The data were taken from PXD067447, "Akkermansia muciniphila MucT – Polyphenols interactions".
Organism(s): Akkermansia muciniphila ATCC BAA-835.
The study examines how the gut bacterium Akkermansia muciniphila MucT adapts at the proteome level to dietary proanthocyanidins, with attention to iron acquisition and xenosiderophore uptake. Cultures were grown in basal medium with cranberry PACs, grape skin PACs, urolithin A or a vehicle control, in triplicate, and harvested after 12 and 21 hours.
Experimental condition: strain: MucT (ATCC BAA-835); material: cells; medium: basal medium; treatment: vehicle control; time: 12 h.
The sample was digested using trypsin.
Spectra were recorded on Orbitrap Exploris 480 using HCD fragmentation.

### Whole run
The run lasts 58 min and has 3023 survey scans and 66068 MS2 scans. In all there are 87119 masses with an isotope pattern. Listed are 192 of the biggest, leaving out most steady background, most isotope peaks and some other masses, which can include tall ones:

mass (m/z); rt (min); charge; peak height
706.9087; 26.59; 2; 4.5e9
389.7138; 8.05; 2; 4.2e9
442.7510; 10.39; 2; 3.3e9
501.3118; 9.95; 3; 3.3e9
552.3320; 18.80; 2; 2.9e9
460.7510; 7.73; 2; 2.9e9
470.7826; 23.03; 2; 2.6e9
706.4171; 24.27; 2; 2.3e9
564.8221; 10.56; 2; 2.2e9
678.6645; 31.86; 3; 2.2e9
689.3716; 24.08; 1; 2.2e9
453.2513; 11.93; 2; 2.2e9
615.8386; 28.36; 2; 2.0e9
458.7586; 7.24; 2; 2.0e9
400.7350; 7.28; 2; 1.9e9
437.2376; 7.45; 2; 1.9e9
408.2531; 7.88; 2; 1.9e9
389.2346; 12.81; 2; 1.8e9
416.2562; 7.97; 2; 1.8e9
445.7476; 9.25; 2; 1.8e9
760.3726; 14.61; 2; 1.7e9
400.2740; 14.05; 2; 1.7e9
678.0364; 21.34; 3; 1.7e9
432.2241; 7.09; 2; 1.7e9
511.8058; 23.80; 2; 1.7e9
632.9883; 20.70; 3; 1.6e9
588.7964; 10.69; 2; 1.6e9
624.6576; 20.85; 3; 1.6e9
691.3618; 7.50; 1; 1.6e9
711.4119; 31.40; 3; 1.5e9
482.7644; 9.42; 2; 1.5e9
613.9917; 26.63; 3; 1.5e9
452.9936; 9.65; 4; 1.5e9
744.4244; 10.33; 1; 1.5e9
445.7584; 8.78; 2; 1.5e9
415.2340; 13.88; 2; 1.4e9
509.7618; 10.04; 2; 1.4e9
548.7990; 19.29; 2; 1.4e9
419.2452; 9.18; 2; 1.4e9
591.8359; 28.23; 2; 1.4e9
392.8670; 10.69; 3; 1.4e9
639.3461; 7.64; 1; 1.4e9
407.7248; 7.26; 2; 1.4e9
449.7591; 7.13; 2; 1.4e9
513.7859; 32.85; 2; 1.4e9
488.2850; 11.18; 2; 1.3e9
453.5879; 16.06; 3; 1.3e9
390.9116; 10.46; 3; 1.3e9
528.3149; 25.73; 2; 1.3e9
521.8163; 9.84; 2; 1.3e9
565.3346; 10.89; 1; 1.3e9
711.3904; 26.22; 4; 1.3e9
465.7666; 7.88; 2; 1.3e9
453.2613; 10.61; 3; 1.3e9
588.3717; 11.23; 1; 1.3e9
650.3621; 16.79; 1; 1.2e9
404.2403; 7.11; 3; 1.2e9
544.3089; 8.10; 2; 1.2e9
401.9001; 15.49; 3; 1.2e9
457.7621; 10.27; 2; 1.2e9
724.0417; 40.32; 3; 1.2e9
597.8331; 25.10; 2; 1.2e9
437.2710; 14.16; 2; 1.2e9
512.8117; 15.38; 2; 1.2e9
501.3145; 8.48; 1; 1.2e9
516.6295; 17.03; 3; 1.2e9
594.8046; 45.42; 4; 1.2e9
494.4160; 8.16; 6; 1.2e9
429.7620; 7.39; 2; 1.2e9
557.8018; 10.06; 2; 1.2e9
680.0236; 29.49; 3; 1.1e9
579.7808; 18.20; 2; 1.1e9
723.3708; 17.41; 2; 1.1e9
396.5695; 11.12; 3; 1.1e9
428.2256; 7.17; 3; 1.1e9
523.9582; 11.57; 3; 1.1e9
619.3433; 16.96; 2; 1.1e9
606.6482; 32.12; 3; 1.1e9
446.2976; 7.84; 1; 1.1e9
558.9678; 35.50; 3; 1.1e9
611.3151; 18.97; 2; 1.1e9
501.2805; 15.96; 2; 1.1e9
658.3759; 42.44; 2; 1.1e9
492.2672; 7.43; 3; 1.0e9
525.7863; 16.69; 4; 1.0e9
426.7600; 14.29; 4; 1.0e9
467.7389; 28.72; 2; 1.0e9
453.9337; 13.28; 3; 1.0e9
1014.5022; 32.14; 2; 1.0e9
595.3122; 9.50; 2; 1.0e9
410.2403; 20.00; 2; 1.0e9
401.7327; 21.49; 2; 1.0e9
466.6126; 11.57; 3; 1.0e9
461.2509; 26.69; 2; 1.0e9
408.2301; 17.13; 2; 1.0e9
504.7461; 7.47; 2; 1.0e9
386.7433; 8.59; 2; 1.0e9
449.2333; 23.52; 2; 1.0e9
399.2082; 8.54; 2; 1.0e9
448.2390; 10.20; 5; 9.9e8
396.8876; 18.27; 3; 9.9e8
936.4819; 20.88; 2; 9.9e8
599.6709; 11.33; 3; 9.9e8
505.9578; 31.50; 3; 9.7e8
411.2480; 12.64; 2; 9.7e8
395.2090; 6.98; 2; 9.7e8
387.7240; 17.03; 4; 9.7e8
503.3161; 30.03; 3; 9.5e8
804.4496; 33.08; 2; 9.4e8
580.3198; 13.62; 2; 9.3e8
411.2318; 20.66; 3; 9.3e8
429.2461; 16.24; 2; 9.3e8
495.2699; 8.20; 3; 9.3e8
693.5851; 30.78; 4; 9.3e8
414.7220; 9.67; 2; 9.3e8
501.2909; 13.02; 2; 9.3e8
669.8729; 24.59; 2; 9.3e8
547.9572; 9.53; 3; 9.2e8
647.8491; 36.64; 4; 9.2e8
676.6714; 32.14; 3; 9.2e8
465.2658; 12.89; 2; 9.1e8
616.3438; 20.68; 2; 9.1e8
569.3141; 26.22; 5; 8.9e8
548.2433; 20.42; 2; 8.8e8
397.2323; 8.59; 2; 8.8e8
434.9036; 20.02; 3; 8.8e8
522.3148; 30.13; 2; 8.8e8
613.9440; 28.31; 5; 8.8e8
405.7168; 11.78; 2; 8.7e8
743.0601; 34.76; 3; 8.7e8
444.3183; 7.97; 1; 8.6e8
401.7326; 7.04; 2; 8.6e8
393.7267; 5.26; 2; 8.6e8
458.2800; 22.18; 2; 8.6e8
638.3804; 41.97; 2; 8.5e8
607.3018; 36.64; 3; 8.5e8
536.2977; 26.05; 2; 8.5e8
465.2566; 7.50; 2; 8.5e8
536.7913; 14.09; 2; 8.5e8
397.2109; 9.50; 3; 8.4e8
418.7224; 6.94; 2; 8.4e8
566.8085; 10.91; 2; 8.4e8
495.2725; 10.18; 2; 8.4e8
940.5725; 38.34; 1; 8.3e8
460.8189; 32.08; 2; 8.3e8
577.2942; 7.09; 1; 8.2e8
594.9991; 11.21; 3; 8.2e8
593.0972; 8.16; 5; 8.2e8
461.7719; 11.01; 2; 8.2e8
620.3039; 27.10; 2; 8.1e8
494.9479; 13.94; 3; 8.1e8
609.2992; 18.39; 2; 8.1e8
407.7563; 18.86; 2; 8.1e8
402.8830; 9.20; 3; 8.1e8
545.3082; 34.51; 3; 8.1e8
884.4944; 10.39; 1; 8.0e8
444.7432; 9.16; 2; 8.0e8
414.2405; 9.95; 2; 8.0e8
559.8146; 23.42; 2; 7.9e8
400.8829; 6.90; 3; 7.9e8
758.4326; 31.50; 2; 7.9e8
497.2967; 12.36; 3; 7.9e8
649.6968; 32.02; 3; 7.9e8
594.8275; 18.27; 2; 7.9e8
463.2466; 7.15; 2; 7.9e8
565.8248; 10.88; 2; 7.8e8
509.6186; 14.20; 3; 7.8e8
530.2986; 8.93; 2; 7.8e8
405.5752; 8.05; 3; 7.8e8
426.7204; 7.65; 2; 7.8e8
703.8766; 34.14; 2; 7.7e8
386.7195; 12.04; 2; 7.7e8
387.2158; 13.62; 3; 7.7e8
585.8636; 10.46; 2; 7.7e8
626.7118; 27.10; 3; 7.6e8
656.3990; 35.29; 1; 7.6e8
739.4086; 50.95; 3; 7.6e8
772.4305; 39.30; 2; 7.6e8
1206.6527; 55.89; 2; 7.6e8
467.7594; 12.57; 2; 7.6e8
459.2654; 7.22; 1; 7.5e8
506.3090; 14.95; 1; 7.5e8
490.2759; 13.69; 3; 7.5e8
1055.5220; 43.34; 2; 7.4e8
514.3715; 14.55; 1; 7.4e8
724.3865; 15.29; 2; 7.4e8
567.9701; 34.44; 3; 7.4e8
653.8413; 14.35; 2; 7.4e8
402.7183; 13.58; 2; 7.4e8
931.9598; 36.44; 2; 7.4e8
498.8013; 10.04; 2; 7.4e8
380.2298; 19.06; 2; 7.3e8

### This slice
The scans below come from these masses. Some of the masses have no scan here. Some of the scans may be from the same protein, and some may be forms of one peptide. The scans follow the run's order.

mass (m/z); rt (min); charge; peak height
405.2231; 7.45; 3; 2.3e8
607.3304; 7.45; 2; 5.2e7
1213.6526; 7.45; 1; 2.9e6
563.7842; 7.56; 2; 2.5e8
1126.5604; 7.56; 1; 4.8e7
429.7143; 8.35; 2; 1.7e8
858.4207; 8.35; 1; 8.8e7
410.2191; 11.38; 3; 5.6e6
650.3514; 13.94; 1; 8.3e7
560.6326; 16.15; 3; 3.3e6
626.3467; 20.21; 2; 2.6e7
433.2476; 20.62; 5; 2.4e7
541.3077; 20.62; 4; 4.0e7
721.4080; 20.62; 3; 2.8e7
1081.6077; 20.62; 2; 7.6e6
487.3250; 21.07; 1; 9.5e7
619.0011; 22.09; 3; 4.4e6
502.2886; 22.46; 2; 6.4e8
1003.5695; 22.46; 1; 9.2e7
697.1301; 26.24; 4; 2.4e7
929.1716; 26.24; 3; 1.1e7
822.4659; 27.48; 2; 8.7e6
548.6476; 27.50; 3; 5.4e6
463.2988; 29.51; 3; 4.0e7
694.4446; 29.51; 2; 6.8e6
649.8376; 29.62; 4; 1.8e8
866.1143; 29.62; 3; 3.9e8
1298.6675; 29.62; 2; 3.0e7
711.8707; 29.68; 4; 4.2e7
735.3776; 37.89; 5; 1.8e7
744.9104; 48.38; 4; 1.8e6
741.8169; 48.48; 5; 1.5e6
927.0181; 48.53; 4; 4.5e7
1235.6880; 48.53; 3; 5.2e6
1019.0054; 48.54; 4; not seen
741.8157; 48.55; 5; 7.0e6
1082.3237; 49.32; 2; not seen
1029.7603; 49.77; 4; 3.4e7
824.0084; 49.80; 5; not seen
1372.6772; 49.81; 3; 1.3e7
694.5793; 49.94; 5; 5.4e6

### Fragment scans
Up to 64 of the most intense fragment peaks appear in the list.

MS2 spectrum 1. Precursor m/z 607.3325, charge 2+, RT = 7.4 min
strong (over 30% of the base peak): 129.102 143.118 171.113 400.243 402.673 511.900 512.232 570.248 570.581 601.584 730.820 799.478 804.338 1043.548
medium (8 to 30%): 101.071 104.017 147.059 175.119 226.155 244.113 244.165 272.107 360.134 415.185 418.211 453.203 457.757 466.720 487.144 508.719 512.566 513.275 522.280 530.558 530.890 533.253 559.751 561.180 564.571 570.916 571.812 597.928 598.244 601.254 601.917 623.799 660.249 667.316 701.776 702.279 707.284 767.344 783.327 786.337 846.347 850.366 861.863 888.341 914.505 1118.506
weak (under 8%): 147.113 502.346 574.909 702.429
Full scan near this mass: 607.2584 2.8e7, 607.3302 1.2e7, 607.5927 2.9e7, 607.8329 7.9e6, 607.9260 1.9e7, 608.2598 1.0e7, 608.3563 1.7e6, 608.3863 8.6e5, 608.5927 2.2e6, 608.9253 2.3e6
Assignments:
175.119 y1 +R
502.346 y4 +KAK
702.429 y6 +AE
799.478 y7 +P
400.243 y7++
914.505 y8 +D
457.757 y8++
1043.548 y9 +E
522.280 y9++
571.812 y10++ +V
171.113 b2 +AV
415.185 b4 +ED
512.232 b5 +P
513.275 y9-H2O++
143.118 a2
Peptide call: AVEDPAEKAKR
Assignment confidence: confident, 99%
Protein: Carboxyl transferase (Amuc_0201, B2UM96)

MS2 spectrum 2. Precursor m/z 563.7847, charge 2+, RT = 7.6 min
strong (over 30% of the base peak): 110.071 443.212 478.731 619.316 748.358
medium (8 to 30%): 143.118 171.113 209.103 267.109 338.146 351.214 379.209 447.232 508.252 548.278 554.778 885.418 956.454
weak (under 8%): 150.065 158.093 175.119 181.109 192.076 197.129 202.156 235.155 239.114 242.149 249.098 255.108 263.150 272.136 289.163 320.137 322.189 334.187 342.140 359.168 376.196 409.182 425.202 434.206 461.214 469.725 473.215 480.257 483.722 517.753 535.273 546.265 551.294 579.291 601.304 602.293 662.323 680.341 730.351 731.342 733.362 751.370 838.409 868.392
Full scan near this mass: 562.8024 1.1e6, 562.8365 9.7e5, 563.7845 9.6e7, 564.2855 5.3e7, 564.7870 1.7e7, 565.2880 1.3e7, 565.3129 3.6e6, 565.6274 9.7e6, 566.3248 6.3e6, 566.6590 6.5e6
Assignments:
175.119 y1 +R
289.163 y2 +N
376.196 y3 +S
447.232 y4 +A
548.278 y5 +T
619.316 y6 +A
748.358 y7 +E
885.418 y8 +H
443.212 y8++
956.454 y9 +A
478.731 y9++
535.273 y10++ +L
171.113 b2 +GL
242.149 b3 +A
379.209 b4 +H
508.252 b5 +E
579.291 b6 +A
680.341 b7 +T
751.370 b8 +A
838.409 b9 +S
158.093 y1-NH3
272.136 y2-NH3
359.168 y3-NH3
601.304 y6-H2O
602.293 y6-NH3
730.351 y7-H2O
868.392 y8-NH3
434.206 y8-H2O++
469.725 y9-H2O++
662.323 b7-H2O
733.362 b8-H2O
143.118 a2
351.214 a4
480.257 a5
551.294 a6
554.778 p-H2O++
181.109 AH-CO internal
209.103 AH internal
239.114 HE-CO internal
249.098 HE-H2O internal
267.109 HE internal
320.137 AHE-H2O internal
322.189 LAH internal
338.146 AHE internal
409.182 AHEA internal
110.071 imm(H)
Peptide call: GLAHEATASNR
Assignment confidence: confident, 99%
Protein: Large ribosomal subunit protein bL9 (rplI, B2URE5)

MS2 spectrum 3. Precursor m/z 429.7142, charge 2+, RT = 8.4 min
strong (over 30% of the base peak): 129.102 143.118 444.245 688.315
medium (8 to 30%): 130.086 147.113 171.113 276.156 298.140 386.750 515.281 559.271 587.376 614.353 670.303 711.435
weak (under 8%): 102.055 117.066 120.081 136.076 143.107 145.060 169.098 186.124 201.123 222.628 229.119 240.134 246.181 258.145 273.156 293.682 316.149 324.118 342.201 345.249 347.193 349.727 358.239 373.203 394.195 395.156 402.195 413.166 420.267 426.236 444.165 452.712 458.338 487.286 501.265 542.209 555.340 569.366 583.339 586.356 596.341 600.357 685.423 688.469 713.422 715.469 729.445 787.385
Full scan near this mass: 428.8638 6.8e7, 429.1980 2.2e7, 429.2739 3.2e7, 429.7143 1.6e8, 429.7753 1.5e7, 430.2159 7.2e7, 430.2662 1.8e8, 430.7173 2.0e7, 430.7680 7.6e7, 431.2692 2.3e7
Against scan 1, this peptide measures about 355.24 Da lighter. The peaks in common include that scan's b2. Shifted by that mass, divided by the ion's charge: scan 1's y4 to 147.113 (y1 here), y6 to 347.193 (y3 here), y7 to 444.245 (y4 here), y7++ to 222.628 (y4++ here), y8 to 559.271 (y5 here).
Assignments:
147.113 y1 +K
276.156 y2 +E
347.193 y3 +A
444.245 y4 +P
222.628 y4++
559.271 y5 +D
688.315 y6 +E
787.385 y7 +V
394.195 y7++
171.113 b2 +AV
129.102 y1-H2O
130.086 y1-NH3
258.145 y2-H2O
426.236 y4-H2O
670.303 y6-H2O
143.118 a2
169.098 PA internal
201.123 VE-CO internal
229.119 VE internal
298.140 PAE internal
413.166 EDPA internal
102.055 imm(E)
Peptide call: AVEDPAEK
Assignment confidence: confident, 99%
Protein: Carboxyl transferase (Amuc_0201, B2UM96)
Likely also present: SGKEIVVK (2+, m/z 430.27): b2 145.060, y2 246.181, b3 273.156, y3 345.249, b4 402.195, b5 515.281, y5 587.376, b6 614.353, b7 713.422, y6 715.469

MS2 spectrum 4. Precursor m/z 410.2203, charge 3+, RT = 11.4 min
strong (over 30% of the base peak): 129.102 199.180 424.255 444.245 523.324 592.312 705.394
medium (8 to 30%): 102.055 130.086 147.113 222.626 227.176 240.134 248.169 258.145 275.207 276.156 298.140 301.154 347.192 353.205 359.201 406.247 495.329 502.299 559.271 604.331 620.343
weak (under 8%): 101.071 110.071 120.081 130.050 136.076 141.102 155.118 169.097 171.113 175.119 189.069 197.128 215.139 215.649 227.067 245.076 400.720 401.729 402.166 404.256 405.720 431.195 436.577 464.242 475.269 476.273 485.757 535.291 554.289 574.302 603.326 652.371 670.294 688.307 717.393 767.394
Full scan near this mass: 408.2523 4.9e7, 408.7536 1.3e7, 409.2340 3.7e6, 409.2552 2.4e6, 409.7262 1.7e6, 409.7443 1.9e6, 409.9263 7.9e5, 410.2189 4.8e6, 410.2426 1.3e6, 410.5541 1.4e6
Relative to scan 3, the neutral mass is about 370.23 Da heavier. Shared peaks include scan 3's y1, y2, y3, y4, y4++ and y5.
Assignments:
147.113 y1 +K
276.156 y2 +E
347.192 y3 +A
444.245 y4 +P
222.626 y4++
559.271 y5 +D
129.102 y1-H2O
130.086 y1-NH3
258.145 y2-H2O
424.255 b4-H2O
523.324 b5-H2O
652.371 b6-H2O
767.394 b7-H2O
102.055 a1
215.139 a2
298.140 PAE internal
Peptide call: ELKAVEDPAEK
Assignment confidence: confident, 99%
Protein: Carboxyl transferase (Amuc_0201, B2UM96)

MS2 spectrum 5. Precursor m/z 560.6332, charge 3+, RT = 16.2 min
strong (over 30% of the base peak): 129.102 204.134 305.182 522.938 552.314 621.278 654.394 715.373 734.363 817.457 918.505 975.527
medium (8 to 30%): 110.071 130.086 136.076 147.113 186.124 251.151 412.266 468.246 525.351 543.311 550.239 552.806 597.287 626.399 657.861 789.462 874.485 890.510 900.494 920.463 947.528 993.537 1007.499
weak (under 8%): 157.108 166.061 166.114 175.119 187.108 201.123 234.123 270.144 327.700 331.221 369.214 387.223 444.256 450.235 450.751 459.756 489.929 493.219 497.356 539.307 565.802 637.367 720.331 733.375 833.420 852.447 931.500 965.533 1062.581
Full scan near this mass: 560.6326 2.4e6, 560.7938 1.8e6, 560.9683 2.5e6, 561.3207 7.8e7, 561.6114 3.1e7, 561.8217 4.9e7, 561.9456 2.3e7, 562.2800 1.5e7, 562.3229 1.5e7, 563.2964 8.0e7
Assignments:
175.119 y1 +R
331.221 y2 +R
166.114 y2++
565.802 y10++
657.861 y12++ +AL
715.373 y13++ +D
522.938 y14+++ +H
251.151 b2 +IH
157.108 y1-H2O
833.420 b8-NH3
110.071 imm(H)
Peptide call: IHDALTAQGVEVDRR
Assignment confidence: likely, 80%
Protein: Large ribosomal subunit protein bL9 (rplI, B2URE5), if the peptide is right

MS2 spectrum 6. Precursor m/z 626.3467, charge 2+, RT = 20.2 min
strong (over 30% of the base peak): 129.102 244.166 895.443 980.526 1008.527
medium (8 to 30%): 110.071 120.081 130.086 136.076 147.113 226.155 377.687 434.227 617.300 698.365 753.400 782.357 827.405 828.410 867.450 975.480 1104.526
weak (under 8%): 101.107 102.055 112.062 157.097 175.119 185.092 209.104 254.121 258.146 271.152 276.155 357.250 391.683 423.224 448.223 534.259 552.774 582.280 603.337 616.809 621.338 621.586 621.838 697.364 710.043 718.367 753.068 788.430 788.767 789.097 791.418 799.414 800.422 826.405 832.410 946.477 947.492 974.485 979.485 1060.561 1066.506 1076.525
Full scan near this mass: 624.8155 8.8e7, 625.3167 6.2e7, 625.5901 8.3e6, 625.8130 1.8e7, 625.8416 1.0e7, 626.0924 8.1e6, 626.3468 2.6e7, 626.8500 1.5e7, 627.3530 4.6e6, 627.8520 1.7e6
Assignments:
147.113 y1 +K
244.166 y2 +P
357.250 y3 +I
782.357 b7
391.683 b7++
895.443 b8 +L
448.223 b8++
1008.527 b9 +I
129.102 y1-H2O
130.086 y1-NH3
226.155 y2-H2O
867.450 a8
980.526 a9
101.107 imm(K)
136.076 imm(Y)
Peptide call: AGYGRNYLIPK
Assignment confidence: probable, 90%
Protein: Large ribosomal subunit protein bL9 (rplI, B2URE5)

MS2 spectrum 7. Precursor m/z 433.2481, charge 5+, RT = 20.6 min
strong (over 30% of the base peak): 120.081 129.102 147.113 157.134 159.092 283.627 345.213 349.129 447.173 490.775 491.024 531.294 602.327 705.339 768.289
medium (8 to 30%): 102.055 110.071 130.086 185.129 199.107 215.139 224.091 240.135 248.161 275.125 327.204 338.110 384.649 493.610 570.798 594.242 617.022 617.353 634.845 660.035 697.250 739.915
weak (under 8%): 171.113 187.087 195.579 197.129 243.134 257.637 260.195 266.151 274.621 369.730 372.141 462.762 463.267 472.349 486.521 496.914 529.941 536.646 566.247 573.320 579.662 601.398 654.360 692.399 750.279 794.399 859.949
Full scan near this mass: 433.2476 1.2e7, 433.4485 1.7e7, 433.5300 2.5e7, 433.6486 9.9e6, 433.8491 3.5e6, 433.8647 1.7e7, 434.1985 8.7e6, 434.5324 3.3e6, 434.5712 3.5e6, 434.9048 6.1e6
Assignments:
147.113 y1 +K
260.195 y2 +I
472.349 y4 +VI
601.398 y5 +E
369.730 y6++ +H
462.762 y8++ +GE
570.798 y10++ +SE
634.845 y11++ +K
739.915 y13++ +PI
493.610 y13+++
617.022 y16+++ +LEK
660.035 y17+++ +E
185.129 b2 +AI
129.102 y1-H2O
130.086 y1-NH3
157.134 a2
102.055 imm(E)
110.071 imm(H)
463.267 y8++ isotope
617.353 y16+++ isotope
Peptide call: AIELEKPIKSEGEHEVIIK
Assignment confidence: confident, 99%
Protein: Large ribosomal subunit protein bL9 (rplI, B2URE5)
Likely also present: HHDGFCAWPTK (3+, m/z 433.53): y2 248.161, b2 275.125, y3 345.213, b4 447.173, y4 531.294, b5 594.242, y5 602.327, b6 697.250, y6 705.339, b7 768.289

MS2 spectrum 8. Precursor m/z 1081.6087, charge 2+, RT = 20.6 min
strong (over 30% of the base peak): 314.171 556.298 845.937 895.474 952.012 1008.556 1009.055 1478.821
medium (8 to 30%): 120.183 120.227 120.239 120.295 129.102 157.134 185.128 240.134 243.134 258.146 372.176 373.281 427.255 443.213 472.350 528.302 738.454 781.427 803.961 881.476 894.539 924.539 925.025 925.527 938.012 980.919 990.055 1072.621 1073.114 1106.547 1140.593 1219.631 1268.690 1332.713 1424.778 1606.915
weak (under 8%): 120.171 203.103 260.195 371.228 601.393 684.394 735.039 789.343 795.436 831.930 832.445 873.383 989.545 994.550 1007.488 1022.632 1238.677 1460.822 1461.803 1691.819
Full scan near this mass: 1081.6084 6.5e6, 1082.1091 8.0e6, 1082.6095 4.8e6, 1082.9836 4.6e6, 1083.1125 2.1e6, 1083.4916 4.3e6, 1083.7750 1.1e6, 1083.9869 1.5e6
Same neutral mass as scan 7, at another charge and at about the same time. The peaks in common include scan 7's b2, y2, y4 and y5.
Assignments:
260.195 y2 +IK
373.281 y3 +I
472.350 y4 +V
601.393 y5 +E
738.454 y6 +H
1140.593 y10
1268.690 y11 +K
1478.821 y13 +PI
1606.915 y14 +K
803.961 y14++
925.025 y16++ +LE
989.545 y17++ +E
185.128 b2 +AI
314.171 b3 +E
427.255 b4 +L
556.298 b5 +E
684.394 b6 +K
894.539 b8 +PI
1022.632 b9 +K
1424.778 b13
845.937 b15++ +HE
895.474 b16++ +V
952.012 b17++ +I
1008.556 b18++ +I
129.102 y1-H2O
1460.822 y13-H2O
1461.803 y13-NH3
157.134 a2
528.302 a5
240.134 EK-H2O internal
243.134 IE internal
258.146 EK internal
371.228 LEK internal
372.176 ELE internal
925.527 y16++ isotope
990.055 y17++ isotope
1009.055 b18++ isotope
Peptide call: AIELEKPIKSEGEHEVIIK
Assignment confidence: confident, 99%
Protein: Large ribosomal subunit protein bL9 (rplI, B2URE5)

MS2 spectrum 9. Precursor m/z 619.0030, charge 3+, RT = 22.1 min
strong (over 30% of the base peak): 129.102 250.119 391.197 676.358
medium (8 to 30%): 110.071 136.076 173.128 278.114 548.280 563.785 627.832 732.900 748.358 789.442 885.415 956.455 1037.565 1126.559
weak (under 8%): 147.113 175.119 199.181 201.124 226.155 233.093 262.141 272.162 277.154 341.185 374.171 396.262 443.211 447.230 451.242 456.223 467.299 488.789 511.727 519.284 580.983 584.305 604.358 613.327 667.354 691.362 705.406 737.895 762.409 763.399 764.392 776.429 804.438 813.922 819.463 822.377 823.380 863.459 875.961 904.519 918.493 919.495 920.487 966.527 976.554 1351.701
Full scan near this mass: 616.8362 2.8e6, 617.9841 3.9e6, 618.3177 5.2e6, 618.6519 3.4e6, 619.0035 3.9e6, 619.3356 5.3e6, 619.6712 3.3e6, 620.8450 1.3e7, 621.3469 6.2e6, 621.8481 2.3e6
Against scan 2, this peptide measures about 728.43 Da heavier. Shared peaks include scan 2's y1, y4, y5, y7, y8, y8++ and y9.
Assignments:
175.119 y1 +R
447.230 y4 +ASN
548.280 y5 +T
748.358 y7 +EA
885.415 y8 +H
443.211 y8++
956.455 y9 +A
1126.559 y11 +GL
563.785 y11++
627.832 y12++ +K
1351.701 y13 +P
676.358 y13++
732.900 y14++ +I
789.442 y15++ +L
580.983 y16+++ +Y
278.114 b2 +NY
391.197 b3 +L
667.354 y13-H2O++
374.171 b3-NH3
584.305 b5-NH3
250.119 a2
613.327 p-NH3+++
226.155 PK internal
277.154 YL internal
396.262 IPKG internal
467.299 PKGLA internal
604.358 PKGLAH internal
110.071 imm(H)
136.076 imm(Y)
Peptide call: NYLIPKGLAHEATASNR
Assignment confidence: confident, 99%
Protein: Large ribosomal subunit protein bL9 (rplI, B2URE5)

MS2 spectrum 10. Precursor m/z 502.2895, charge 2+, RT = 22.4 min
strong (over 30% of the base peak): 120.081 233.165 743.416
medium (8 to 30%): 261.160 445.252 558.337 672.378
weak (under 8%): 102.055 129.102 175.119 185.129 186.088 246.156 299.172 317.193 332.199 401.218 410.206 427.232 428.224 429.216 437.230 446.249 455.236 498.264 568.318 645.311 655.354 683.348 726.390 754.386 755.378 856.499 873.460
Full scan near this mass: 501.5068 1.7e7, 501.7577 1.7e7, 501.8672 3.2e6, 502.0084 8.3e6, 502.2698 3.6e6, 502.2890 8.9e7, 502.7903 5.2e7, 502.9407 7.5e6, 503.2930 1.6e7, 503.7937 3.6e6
Assignments:
175.119 y1 +R
246.156 y2 +A
317.193 y3 +A
445.252 y4 +Q
558.337 y5 +L
672.378 y6 +N
743.416 y7 +A
856.499 y8 +I
261.160 b2 +FI
332.199 b3 +A
655.354 y6-NH3
726.390 y7-NH3
429.216 b4-NH3
233.165 a2
185.129 IA internal
186.088 AN internal
299.172 IAN internal
427.232 ANLQ internal
120.081 imm(F)
Peptide call: FIANLQAAR
Assignment confidence: confident, 99%
Protein: Large ribosomal subunit protein bL9 (rplI, B2URE5)

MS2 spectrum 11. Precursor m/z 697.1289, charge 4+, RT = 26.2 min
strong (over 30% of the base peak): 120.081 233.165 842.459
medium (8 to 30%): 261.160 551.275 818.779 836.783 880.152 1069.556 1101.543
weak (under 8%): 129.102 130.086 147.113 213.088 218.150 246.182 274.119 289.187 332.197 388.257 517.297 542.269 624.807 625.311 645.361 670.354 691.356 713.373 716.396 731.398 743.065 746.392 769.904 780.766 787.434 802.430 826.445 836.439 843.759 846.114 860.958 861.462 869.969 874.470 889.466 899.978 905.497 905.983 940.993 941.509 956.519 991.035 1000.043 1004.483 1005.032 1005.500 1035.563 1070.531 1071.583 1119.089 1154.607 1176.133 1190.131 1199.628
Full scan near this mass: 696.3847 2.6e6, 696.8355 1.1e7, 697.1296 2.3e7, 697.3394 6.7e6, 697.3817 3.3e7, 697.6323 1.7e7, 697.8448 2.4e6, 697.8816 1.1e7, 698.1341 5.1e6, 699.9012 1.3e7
Assignments:
147.113 y1 +K
218.150 y2 +A
289.187 y3 +A
388.257 y4 +V
517.297 y5 +E
645.361 y6 +Q
716.396 y7 +A
787.434 y8 +A
874.470 y9 +S
743.065 y21+++
780.766 y22+++ +L
818.779 y23+++ +N
842.459 y24+++ +A
880.152 y25+++ +I
261.160 b2 +FI
332.197 b3 +A
899.978 b16++
956.519 b17++ +L
1000.043 b18++ +S
1035.563 b19++ +A
1199.628 b22++ +AQE
129.102 y1-H2O
130.086 y1-NH3
670.354 b6-NH3
826.445 b15-H2O++
991.035 b18-H2O++
233.165 a2
120.081 imm(F)
Peptide call: FIANLQAARAKREAEELSAAQEVAAK
Assignment confidence: confident, 99%
Protein: Large ribosomal subunit protein bL9 (rplI, B2URE5)
Likely also present: GSFPDSADLQEVK (2+, m/z 696.83): y2 246.182, y6 731.398, y7 802.430, y8 889.466, y10 1101.543

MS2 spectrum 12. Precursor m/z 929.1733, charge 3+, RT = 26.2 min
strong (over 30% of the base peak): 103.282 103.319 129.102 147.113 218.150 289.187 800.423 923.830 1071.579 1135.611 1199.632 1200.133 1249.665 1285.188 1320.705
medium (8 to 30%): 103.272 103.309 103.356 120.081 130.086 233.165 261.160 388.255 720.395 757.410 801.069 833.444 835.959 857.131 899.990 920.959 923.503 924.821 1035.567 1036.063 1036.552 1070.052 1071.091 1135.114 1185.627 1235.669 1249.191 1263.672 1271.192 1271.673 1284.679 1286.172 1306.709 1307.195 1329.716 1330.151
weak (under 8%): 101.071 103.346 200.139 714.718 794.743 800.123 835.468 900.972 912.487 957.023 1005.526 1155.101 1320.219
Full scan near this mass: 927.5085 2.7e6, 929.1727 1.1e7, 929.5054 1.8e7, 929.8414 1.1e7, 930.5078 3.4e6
Same neutral mass as scan 11, in a different charge state and at about the same time. The peaks in common include that scan's b2, b16++, b19++, b22++, y1, y2, y3 and y4.
Assignments:
147.113 y1 +K
218.150 y2 +A
289.187 y3 +A
388.255 y4 +V
900.972 y17++
261.160 b2 +FI
835.468 b15++
899.990 b16++ +E
1035.567 b19++ +LSA
1071.091 b20++ +A
1135.114 b21++ +Q
1199.632 b22++ +E
1284.679 b24++ +VA
1320.219 b25++ +A
129.102 y1-H2O
130.086 y1-NH3
200.139 y2-H2O
1005.526 y19-H2O++
233.165 a2
923.503 p-NH3+++
101.071 imm(Q)
120.081 imm(F)
923.830 p-NH3+++ isotope
1036.063 b19++ isotope
1135.611 b21++ isotope
1200.133 b22++ isotope
Peptide call: FIANLQAARAKREAEELSAAQEVAAK
Assignment confidence: probable, 90%
Protein: Large ribosomal subunit protein bL9 (rplI, B2URE5)

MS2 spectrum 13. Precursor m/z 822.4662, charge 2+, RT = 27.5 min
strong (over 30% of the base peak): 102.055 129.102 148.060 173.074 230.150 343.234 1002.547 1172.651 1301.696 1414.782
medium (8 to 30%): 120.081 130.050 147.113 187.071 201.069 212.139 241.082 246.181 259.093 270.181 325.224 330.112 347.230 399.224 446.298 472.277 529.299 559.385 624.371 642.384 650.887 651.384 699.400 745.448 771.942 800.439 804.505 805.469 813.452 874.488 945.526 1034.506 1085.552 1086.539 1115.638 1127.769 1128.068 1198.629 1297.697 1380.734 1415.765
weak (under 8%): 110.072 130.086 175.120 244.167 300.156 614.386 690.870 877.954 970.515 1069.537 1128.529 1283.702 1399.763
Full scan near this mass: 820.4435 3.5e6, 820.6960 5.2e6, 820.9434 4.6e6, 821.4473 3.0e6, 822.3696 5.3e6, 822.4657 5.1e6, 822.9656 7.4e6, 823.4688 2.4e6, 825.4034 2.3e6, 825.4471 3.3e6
Assignments:
147.113 y1 +K
246.181 y2 +V
347.230 y3 +T
446.298 y4 +V
559.385 y5 +L
745.448 y7 +AD
874.488 y8 +E
945.526 y9 +A
1002.547 y10 +G
1115.638 y11 +L
1172.651 y12 +G
1301.696 y13 +E
1414.782 y14 +I
771.942 y15++ +K
230.150 b2 +TK
343.234 b3 +I
472.277 b4 +E
529.299 b5 +G
642.384 b6 +L
699.400 b7 +G
970.515 b10 +AEA
1085.552 b11 +D
1198.629 b12 +L
1297.697 b13 +V
129.102 y1-H2O
130.086 y1-NH3
212.139 b2-H2O
325.224 b3-H2O
624.371 b6-H2O
1380.734 b14-H2O
690.870 b14-H2O++
614.386 a6
813.452 p-H2O++
187.071 EG internal
300.156 IEG internal
399.224 ADLV internal
102.055 imm(E)
Peptide call: TKIEGLGAEADLVTVK
Assignment confidence: confident, 99%
Protein: Large ribosomal subunit protein bL9 (rplI, B2URE5)

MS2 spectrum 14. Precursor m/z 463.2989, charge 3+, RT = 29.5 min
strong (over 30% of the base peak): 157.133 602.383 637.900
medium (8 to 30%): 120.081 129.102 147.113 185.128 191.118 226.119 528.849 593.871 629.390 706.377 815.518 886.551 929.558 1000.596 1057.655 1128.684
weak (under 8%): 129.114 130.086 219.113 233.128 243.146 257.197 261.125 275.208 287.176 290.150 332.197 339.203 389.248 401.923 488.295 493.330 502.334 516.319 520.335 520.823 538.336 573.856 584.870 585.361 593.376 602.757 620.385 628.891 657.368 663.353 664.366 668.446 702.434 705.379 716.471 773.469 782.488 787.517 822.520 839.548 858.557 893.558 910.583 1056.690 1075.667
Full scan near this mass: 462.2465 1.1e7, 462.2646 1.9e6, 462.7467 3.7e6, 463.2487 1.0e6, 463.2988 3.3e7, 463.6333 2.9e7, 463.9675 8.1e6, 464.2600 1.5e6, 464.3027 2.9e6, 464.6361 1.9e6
Assignments:
147.113 y1 +K
275.208 y2 +K
389.248 y3 +N
502.334 y4 +L
716.471 y6 +TL
493.330 y8++ +LR
1056.690 y9 +A
528.849 y9++
602.383 y10++ +F
401.923 y10+++
637.900 y11++ +A
185.128 b2 +IA
332.197 b3 +F
516.319 b5 +AL
773.469 b7 +RT
886.551 b8 +L
129.102 y1-H2O
130.086 y1-NH3
257.197 y2-H2O
520.335 y9-NH3++
593.376 y10-H2O++
593.871 y10-NH3++
628.891 y11-H2O++
629.390 y11-NH3++
157.133 a2
858.557 a8
191.118 AF-CO internal
219.113 AF internal
243.146 NK internal
290.150 AFA internal
488.295 FALR internal
120.081 imm(F)
129.114 imm(R)
Peptide call: IAFALRTLLNKK
Assignment confidence: confident, 99%
Protein: Carboxyl transferase (Amuc_0201, B2UM96)

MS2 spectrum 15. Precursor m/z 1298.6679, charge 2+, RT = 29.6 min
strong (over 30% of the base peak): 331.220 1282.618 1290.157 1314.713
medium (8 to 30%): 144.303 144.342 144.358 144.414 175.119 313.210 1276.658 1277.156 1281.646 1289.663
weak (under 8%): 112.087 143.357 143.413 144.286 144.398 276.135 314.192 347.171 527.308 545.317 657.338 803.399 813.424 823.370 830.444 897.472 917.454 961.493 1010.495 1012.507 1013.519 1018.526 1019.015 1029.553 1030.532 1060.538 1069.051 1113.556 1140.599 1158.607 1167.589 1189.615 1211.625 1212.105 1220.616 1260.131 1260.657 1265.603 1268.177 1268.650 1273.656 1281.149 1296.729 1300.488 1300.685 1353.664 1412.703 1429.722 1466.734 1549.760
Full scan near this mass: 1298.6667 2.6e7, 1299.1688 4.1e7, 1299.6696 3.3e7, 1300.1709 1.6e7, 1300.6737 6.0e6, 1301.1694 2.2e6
Assignments:
175.119 y1 +R
331.220 y2 +R
545.317 y4 +VD
830.444 y7 +GVE
1029.553 y9 +AQ
1314.713 y12 +ALT
1429.722 y13 +D
897.472 y16++ +NIH
961.493 y17++ +Q
1018.526 y18++ +N
1069.051 y19++ +T
1189.615 y22++ +GAI
276.135 b3 +AFG
347.171 b4 +A
803.399 b8
917.454 b9 +N
1030.532 b10 +I
1167.589 b11 +H
1282.618 b12 +D
1353.664 b13 +A
1466.734 b14 +L
1211.625 b23++
313.210 y2-H2O
314.192 y2-NH3
527.308 y4-H2O
813.424 y7-NH3
1113.556 y10-NH3
1412.703 y13-NH3
1060.538 y19-NH3++
657.338 b7-H2O
1012.507 b10-H2O
1013.519 b10-NH3
1265.603 b12-NH3
1549.760 b15-H2O
1289.663 p-H2O++
1290.157 p-NH3++
112.087 imm(R-NH3)
Peptide call: AFGAITNQNIHDALTAQGVEVDRR
Assignment confidence: confident, 99%
Protein: Large ribosomal subunit protein bL9 (rplI, B2URE5)

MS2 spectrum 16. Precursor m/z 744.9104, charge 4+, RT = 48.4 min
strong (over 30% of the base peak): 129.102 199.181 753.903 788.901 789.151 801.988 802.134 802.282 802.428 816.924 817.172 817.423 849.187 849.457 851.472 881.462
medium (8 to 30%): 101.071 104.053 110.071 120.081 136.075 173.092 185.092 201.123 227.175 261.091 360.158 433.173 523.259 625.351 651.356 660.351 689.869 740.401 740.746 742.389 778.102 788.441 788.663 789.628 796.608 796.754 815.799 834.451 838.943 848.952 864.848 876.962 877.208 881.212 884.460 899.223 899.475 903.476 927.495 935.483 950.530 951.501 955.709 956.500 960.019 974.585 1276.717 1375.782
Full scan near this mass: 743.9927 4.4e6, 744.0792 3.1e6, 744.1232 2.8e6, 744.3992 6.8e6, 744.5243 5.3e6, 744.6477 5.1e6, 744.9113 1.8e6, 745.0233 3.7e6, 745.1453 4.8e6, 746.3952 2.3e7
Assignments:
523.259 y5
651.356 y6 +K
851.472 y8 +TV
950.530 y9 +V
625.351 y12++ +ADL
689.869 y13++ +E
753.903 y15++ +GA
838.943 y17++ +GL
903.476 y18++ +E
960.019 y19++ +I
740.401 y22+++ +ATK
778.102 y23+++ +L
815.799 y24+++ +I
173.092 b2 +AT
433.173 b4 +ME
834.451 y8-NH3
951.501 y19-NH3++
360.158 MEV internal
104.053 imm(M)
136.075 imm(Y)
Peptide call: ATMEVILATKIEGLGAEADLVTVKAGYGR
Assignment confidence: confident, 99%
Protein: Large ribosomal subunit protein bL9 (rplI, B2URE5)

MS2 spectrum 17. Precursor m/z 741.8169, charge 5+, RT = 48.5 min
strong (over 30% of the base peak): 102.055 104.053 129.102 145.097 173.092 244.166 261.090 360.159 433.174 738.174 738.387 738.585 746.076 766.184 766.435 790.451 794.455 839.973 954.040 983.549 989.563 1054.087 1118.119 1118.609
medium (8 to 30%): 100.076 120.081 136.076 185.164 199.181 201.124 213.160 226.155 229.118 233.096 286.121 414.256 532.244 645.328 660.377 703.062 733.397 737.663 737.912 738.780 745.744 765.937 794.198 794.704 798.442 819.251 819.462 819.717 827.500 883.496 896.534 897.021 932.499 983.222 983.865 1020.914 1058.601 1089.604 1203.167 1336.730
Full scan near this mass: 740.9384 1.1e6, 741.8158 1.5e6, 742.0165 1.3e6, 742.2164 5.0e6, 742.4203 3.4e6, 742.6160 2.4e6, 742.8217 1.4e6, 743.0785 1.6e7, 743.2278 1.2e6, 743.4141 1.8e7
Relative to scan 16, this peptide measures about 728.44 Da heavier. Shared peaks include scan 16's b2 and b4. Shifted by that mass, divided by the ion's charge: that scan's y12++ to 989.563 (y18++ here), y13++ to 1054.087 (y19++ here), y15++ to 1118.119 (y21++ here), y17++ to 1203.167 (y23++ here), y22+++ to 983.222 (y28+++ here).
Assignments:
244.166 y2 +PK
790.451 y14++
839.973 y15++ +V
896.534 y16++ +L
954.040 y17++ +D
989.563 y18++ +A
1054.087 y19++ +E
703.062 y19+++
1089.604 y20++ +A
1118.119 y21++ +G
745.744 y21+++
1203.167 y23++ +GL
983.222 y28+++
1020.914 y29+++ +L
173.092 b2 +AT
433.174 b4 +ME
532.244 b5 +V
645.328 b6 +I
1058.601 b10
129.102 y1-H2O
226.155 y2-H2O
286.121 b3-H2O
145.097 a2
360.159 MEV internal
102.055 imm(E)
104.053 imm(M)
136.076 imm(Y)
746.076 y21+++ isotope
983.549 y28+++ isotope
Peptide call: ATMEVILATKIEGLGAEADLVTVKAGYGRNYLIPK
Assignment confidence: probable, 90%
Protein: Large ribosomal subunit protein bL9 (rplI, B2URE5)

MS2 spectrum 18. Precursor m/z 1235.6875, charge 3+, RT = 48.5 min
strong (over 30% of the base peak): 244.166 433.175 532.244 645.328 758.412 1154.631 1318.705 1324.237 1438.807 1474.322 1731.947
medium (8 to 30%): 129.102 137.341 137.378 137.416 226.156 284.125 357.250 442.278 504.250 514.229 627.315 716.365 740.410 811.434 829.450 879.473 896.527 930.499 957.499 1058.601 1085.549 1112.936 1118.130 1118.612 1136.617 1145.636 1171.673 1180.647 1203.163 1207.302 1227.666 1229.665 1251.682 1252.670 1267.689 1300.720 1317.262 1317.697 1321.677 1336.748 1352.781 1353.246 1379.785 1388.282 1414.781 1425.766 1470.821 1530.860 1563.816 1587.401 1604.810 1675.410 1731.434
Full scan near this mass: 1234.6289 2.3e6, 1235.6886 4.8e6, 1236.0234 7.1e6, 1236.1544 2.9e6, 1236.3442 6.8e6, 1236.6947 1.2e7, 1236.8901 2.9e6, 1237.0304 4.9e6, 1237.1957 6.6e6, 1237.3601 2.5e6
The same neutral mass as scan 17, in a different charge state and at about the same time. Recurring here: that scan's b4, b5, b6, b10, y2, y16++ and y23++.
Assignments:
244.166 y2 +PK
357.250 y3 +I
1180.647 y10
1251.682 y11 +A
1379.785 y12 +K
896.527 y16++
1203.163 y23++
1267.689 y24++ +E
1324.237 y25++ +I
1388.282 y26++ +K
1438.807 y27++ +T
1474.322 y28++ +A
1530.860 y29++ +L
1587.401 y30++ +I
433.175 b4
532.244 b5 +V
645.328 b6 +I
758.412 b7 +L
829.450 b8 +A
930.499 b9 +T
1058.601 b10 +K
1171.673 b11 +I
1300.720 b12 +E
1470.821 b14 +GL
957.499 b19++
1731.434 b33++
129.102 y1-H2O
226.156 y2-H2O
514.229 b5-H2O
627.315 b6-H2O
740.410 b7-H2O
811.434 b8-H2O
504.250 a5
1229.665 p-H2O+++
1731.947 b33++ isotope
Peptide call: ATMEVILATKIEGLGAEADLVTVKAGYGRNYLIPK
Assignment confidence: probable, 90%
Protein: Large ribosomal subunit protein bL9 (rplI, B2URE5)

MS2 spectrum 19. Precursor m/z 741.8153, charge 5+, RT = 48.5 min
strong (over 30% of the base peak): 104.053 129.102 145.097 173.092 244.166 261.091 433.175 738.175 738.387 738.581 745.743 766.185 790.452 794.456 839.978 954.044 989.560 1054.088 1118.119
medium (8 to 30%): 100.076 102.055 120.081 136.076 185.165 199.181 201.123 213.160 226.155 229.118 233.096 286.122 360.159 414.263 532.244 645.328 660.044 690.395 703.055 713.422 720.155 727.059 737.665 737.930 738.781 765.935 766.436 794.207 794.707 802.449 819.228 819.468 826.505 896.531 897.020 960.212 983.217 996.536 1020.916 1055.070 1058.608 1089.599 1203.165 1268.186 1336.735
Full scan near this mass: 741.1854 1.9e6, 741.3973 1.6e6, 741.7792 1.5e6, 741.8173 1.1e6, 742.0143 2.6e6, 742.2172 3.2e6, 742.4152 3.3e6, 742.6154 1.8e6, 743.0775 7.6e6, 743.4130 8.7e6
The same neutral mass as scan 18, at another charge and at about the same time. Shared peaks include scan 18's b4, b5, b6, y2, y16++ and y23++.
Assignments:
244.166 y2 +PK
690.395 y12++
790.452 y14++ +TV
839.978 y15++ +V
896.531 y16++ +L
954.044 y17++ +D
989.560 y18++ +A
660.044 y18+++
1054.088 y19++ +E
703.055 y19+++
1089.599 y20++ +A
1118.119 y21++ +G
745.743 y21+++
1203.165 y23++ +GL
802.449 y23+++
983.217 y28+++
1020.916 y29+++ +L
173.092 b2 +AT
433.175 b4 +ME
532.244 b5 +V
645.328 b6 +I
129.102 y1-H2O
226.155 y2-H2O
286.122 b3-H2O
1055.070 b21-NH3++
145.097 a2
185.165 VI-CO internal
201.123 VT internal
213.160 VI internal
229.118 EV internal
233.096 TM internal
261.091 ME internal
360.159 MEV internal
102.055 imm(E)
104.053 imm(M)
136.076 imm(Y)
Peptide call: ATMEVILATKIEGLGAEADLVTVKAGYGRNYLIPK
Assignment confidence: confident, 99%
Protein: Large ribosomal subunit protein bL9 (rplI, B2URE5)

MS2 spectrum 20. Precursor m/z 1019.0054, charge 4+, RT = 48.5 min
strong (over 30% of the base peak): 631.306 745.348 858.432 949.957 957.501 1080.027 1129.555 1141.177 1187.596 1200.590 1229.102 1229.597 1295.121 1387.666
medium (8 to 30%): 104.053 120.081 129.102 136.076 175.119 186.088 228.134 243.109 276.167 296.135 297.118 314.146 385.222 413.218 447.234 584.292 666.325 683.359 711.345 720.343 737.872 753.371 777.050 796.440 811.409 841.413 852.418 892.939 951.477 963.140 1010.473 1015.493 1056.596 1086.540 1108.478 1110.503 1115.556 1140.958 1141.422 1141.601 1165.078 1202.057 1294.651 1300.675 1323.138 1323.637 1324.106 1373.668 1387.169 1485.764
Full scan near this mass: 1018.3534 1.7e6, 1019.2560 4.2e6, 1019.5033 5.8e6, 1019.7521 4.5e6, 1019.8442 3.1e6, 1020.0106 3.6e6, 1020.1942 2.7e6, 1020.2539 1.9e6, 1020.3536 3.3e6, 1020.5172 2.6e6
Assignments:
175.119 y1 +R
276.167 y2 +T
631.306 y5 +PEE
745.348 y6 +N
858.432 y7 +I
957.501 y8 +V
1086.540 y9 +E
1187.596 y10 +T
1300.675 y11 +I
1485.764 y13 +GQ
737.872 b12++
811.409 b13++ +F
892.939 b14++ +Y
949.957 b15++ +N
1080.027 b17++ +PY
720.343 b17+++
1129.555 b18++ +V
753.371 b18+++
1165.078 b19++ +A
777.050 b19+++
1200.590 b20++ +A
1229.102 b21++ +G
1323.138 b23++ +MG
1387.169 b24++ +Q
841.413 y7-NH3
186.088 QG internal
228.134 IN internal
104.053 imm(M)
120.081 imm(F)
136.076 imm(Y)
1229.597 b21++ isotope
1323.637 b23++ isotope
1387.666 b24++ isotope
Peptide call: RQGELLEEYREAFYNPYVAAGMGQITEVINPEETR
Assignment confidence: confident, 99%
Protein: Carboxyl transferase (Amuc_0201, B2UM96)

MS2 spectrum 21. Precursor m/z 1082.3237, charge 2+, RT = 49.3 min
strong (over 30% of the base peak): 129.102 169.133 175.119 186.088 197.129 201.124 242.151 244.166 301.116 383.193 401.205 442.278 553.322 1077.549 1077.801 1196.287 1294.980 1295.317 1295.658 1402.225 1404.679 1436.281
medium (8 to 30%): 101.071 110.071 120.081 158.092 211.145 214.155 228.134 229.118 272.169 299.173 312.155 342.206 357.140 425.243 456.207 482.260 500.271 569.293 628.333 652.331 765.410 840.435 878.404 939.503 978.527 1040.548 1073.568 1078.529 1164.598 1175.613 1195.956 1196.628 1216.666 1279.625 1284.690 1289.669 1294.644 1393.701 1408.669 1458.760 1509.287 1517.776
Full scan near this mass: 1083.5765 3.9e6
Assignments: -
Peptide call: unknown

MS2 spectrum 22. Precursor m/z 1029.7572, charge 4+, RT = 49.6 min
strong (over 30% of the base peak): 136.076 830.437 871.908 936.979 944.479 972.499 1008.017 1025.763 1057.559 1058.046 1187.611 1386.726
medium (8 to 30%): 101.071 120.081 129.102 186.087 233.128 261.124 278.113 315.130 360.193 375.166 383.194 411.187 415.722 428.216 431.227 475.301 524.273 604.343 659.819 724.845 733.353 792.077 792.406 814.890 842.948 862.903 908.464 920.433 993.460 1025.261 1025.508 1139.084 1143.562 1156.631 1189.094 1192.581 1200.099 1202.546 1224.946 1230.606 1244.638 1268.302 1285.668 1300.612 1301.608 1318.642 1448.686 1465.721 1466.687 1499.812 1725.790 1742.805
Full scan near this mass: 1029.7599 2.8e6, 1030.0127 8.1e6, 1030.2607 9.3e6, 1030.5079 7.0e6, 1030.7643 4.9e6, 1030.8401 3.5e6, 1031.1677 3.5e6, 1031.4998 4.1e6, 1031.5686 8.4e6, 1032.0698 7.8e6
Assignments:
475.301 y4
604.343 y5 +E
830.437 y7 +PE
415.722 y7++
944.479 y8 +N
1057.559 y9 +I
1156.631 y10 +V
1285.668 y11 +E
1386.726 y12 +T
1499.812 y13 +I
842.948 y15++ +GQ
908.464 y16++ +M
936.979 y17++ +G
972.499 y18++ +A
1008.017 y19++ +A
1139.084 y21++ +YV
1187.611 y22++ +P
792.077 y22+++
1244.638 y23++ +N
1192.581 y31+++
186.087 b2 +QG
315.130 b3 +E
428.216 b4 +L
1318.642 b11
659.819 b11++
733.353 b12++ +F
814.890 b13++ +Y
1742.805 b14 +N
871.908 b14++
920.433 b15++ +P
129.102 y1-H2O
411.187 b4-NH3
524.273 b5-NH3
1300.612 b11-H2O
1301.608 b11-NH3
1448.686 b12-NH3
724.845 b12-NH3++
1725.790 b14-NH3
862.903 b14-H2O++
993.460 b16-NH3++
101.071 a1
1025.261 p-H2O++++
1025.508 p-NH3++++
233.128 PY-CO internal
261.124 PY internal
278.113 YN internal
360.193 PYV internal
375.166 YNP internal
431.227 PYVA internal
120.081 imm(F)
136.076 imm(Y)
792.406 y22+++ isotope
1025.763 p-NH3++++ isotope
Peptide call: QGELLEEYREAFYNPYVAAGMGQITEVINPEETRAK
Assignment confidence: confident, 99%
Protein: Carboxyl transferase (Amuc_0201, B2UM96)

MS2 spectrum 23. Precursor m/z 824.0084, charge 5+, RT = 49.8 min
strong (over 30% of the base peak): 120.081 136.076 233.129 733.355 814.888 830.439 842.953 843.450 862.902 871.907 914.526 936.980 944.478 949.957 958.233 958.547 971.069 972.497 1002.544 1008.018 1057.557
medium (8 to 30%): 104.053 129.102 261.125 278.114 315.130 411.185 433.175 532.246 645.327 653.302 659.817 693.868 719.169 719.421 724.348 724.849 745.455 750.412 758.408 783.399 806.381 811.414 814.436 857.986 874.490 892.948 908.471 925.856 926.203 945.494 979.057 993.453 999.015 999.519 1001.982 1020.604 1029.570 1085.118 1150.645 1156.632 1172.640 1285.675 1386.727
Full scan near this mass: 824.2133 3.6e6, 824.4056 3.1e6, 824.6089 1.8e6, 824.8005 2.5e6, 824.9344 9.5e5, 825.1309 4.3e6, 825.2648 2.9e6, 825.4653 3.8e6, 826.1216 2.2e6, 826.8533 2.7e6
The same neutral mass as scan 22, in a different charge state and at about the same time. Shared peaks include that scan's y10, y11, y12, y15++, y16++, y17++, y18++ and y19++.
Assignments:
830.439 y7
944.478 y8 +N
1057.557 y9 +I
1156.632 y10 +V
1285.675 y11 +E
1386.727 y12 +T
693.868 y12++
750.412 y13++ +I
814.436 y14++ +Q
842.953 y15++ +G
908.471 y16++ +M
936.980 y17++ +G
972.497 y18++ +A
1008.018 y19++ +A
315.130 b3 +QGE
659.817 b11++
733.355 b12++ +F
814.888 b13++ +Y
871.907 b14++ +N
129.102 y1-H2O
999.015 y19-H2O++
999.519 y19-NH3++
411.185 b4-NH3
724.348 b12-H2O++
724.849 b12-NH3++
806.381 b13-NH3++
862.902 b14-H2O++
993.453 b16-NH3++
233.129 PY-CO internal
261.125 PY internal
278.114 YN internal
104.053 imm(M)
120.081 imm(F)
136.076 imm(Y)
843.450 y15++ isotope
Peptide call: QGELLEEYREAFYNPYVAAGMGQITEVINPEETRAK
Assignment confidence: confident, 99%
Protein: Carboxyl transferase (Amuc_0201, B2UM96)
Likely also present: ATMEVILATKIEGLGAEADLVTVK (3+, m/z 824.80): b4 433.175, b5 532.246, b6 645.327, y8 874.490, y10 1002.544

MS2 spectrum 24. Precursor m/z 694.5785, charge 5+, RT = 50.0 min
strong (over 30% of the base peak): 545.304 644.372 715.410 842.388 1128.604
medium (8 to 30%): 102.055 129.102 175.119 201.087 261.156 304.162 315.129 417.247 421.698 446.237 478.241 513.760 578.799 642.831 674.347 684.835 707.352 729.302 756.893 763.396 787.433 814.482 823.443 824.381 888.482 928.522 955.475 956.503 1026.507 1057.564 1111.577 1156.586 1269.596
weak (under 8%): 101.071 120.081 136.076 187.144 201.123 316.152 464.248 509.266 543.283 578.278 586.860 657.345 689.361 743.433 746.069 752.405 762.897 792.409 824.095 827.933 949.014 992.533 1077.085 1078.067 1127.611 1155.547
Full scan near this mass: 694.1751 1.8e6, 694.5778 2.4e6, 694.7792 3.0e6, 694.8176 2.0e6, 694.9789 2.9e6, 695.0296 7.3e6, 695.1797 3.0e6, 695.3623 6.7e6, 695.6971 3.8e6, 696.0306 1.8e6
Assignments:
261.156 y3 +GGK
446.237 y5 +GQ
545.304 y6 +V
674.347 y7 +E
787.433 y8 +L
888.482 y9 +T
715.410 y14++
464.248 b8++
543.283 b10++ +SA
1156.586 b11 +A
578.799 b11++
642.831 b12++ +Q
707.352 b13++ +E
756.893 b14++ +V
792.409 b15++ +A
827.933 b16++ +A
1077.085 b21++
1127.611 b22++ +T
823.443 b24+++ +VD
129.102 y1-H2O
316.152 TVD internal
101.071 imm(Q)
102.055 imm(E)
Peptide call: AKREAEELSAAQEVAAKISGLTVDLTLEVGQGGK
Assignment confidence: confident, 99%
Protein: Large ribosomal subunit protein bL9 (rplI, B2URE5)
Likely also present: SPETDAQLIAENVAVQLER (3+, m/z 695.03): y1 175.119, y2 304.162, y3 417.247, y5 644.372, b7 729.302, y7 814.482, b8 842.388, y8 928.522, b9 955.475, b10 1026.507, y9 1057.564, y10 1128.604, b12 1269.596

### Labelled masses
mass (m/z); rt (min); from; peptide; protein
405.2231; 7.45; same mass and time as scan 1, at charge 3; AVEDPAEKAKR; Carboxyl transferase (B2UM96)
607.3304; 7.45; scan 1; AVEDPAEKAKR; Carboxyl transferase (B2UM96)
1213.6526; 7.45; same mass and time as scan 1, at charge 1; AVEDPAEKAKR; Carboxyl transferase (B2UM96)
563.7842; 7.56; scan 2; GLAHEATASNR; rplI
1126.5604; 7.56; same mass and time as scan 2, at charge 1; GLAHEATASNR; rplI
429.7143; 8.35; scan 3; AVEDPAEK; Carboxyl transferase (B2UM96)
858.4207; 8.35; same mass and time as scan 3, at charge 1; AVEDPAEK; Carboxyl transferase (B2UM96)
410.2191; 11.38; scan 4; ELKAVEDPAEK; Carboxyl transferase (B2UM96)
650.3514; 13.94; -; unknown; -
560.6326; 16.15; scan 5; IHDALTAQGVEVDRR (uncertain); rplI, if the peptide is right
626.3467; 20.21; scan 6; AGYGRNYLIPK; rplI
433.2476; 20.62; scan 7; AIELEKPIKSEGEHEVIIK; rplI
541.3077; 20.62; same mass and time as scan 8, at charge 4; AIELEKPIKSEGEHEVIIK; rplI
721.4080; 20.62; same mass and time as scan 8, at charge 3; AIELEKPIKSEGEHEVIIK; rplI
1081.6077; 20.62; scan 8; AIELEKPIKSEGEHEVIIK; rplI
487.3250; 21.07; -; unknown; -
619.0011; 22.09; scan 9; NYLIPKGLAHEATASNR; rplI
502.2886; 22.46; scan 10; FIANLQAAR; rplI
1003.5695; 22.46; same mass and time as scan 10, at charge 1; FIANLQAAR; rplI
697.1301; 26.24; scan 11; FIANLQAARAKREAEELSAAQEVAAK; rplI
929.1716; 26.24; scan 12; FIANLQAARAKREAEELSAAQEVAAK; rplI
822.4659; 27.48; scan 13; TKIEGLGAEADLVTVK; rplI
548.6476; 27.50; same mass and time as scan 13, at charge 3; TKIEGLGAEADLVTVK; rplI
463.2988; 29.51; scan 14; IAFALRTLLNKK; Carboxyl transferase (B2UM96)
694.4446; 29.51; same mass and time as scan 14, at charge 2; IAFALRTLLNKK; Carboxyl transferase (B2UM96)
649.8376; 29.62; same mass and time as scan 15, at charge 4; AFGAITNQNIHDALTAQGVEVDRR; rplI
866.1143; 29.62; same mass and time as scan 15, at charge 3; AFGAITNQNIHDALTAQGVEVDRR; rplI
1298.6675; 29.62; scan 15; AFGAITNQNIHDALTAQGVEVDRR; rplI
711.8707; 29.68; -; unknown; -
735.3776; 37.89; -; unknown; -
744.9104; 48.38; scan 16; ATMEVILATKIEGLGAEADLVTVKAGYGR; rplI
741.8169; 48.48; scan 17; ATMEVILATKIEGLGAEADLVTVKAGYGRNYLIPK; rplI
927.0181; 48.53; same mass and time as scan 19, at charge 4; ATMEVILATKIEGLGAEADLVTVKAGYGRNYLIPK; rplI
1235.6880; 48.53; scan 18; ATMEVILATKIEGLGAEADLVTVKAGYGRNYLIPK; rplI
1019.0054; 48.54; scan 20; RQGELLEEYREAFYNPYVAAGMGQITEVINPEETR; Carboxyl transferase (B2UM96)
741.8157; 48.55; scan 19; ATMEVILATKIEGLGAEADLVTVKAGYGRNYLIPK; rplI
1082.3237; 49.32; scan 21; unknown; -
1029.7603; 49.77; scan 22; QGELLEEYREAFYNPYVAAGMGQITEVINPEETRAK; Carboxyl transferase (B2UM96)
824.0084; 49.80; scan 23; QGELLEEYREAFYNPYVAAGMGQITEVINPEETRAK; Carboxyl transferase (B2UM96)
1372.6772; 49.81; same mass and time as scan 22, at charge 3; QGELLEEYREAFYNPYVAAGMGQITEVINPEETRAK; Carboxyl transferase (B2UM96)
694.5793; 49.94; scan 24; AKREAEELSAAQEVAAKISGLTVDLTLEVGQGGK; rplI

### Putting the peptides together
- Scans 1, 3, 4, 14, 20, 22 and 23: 6 peptides of Carboxyl transferase (Amuc_0201, B2UM96). These scans cover residues 447-508 of its 521 residues.
- Scans 2, 6, 7, 8, 9, 10, 11, 12, 13, 15, 16, 17, 18, 19 and 24: 11 peptides of Large ribosomal subunit protein bL9 (rplI, B2URE5). These scans cover residues 2-47 and 49-134 of its 151 residues. Scan 5 may belong here too.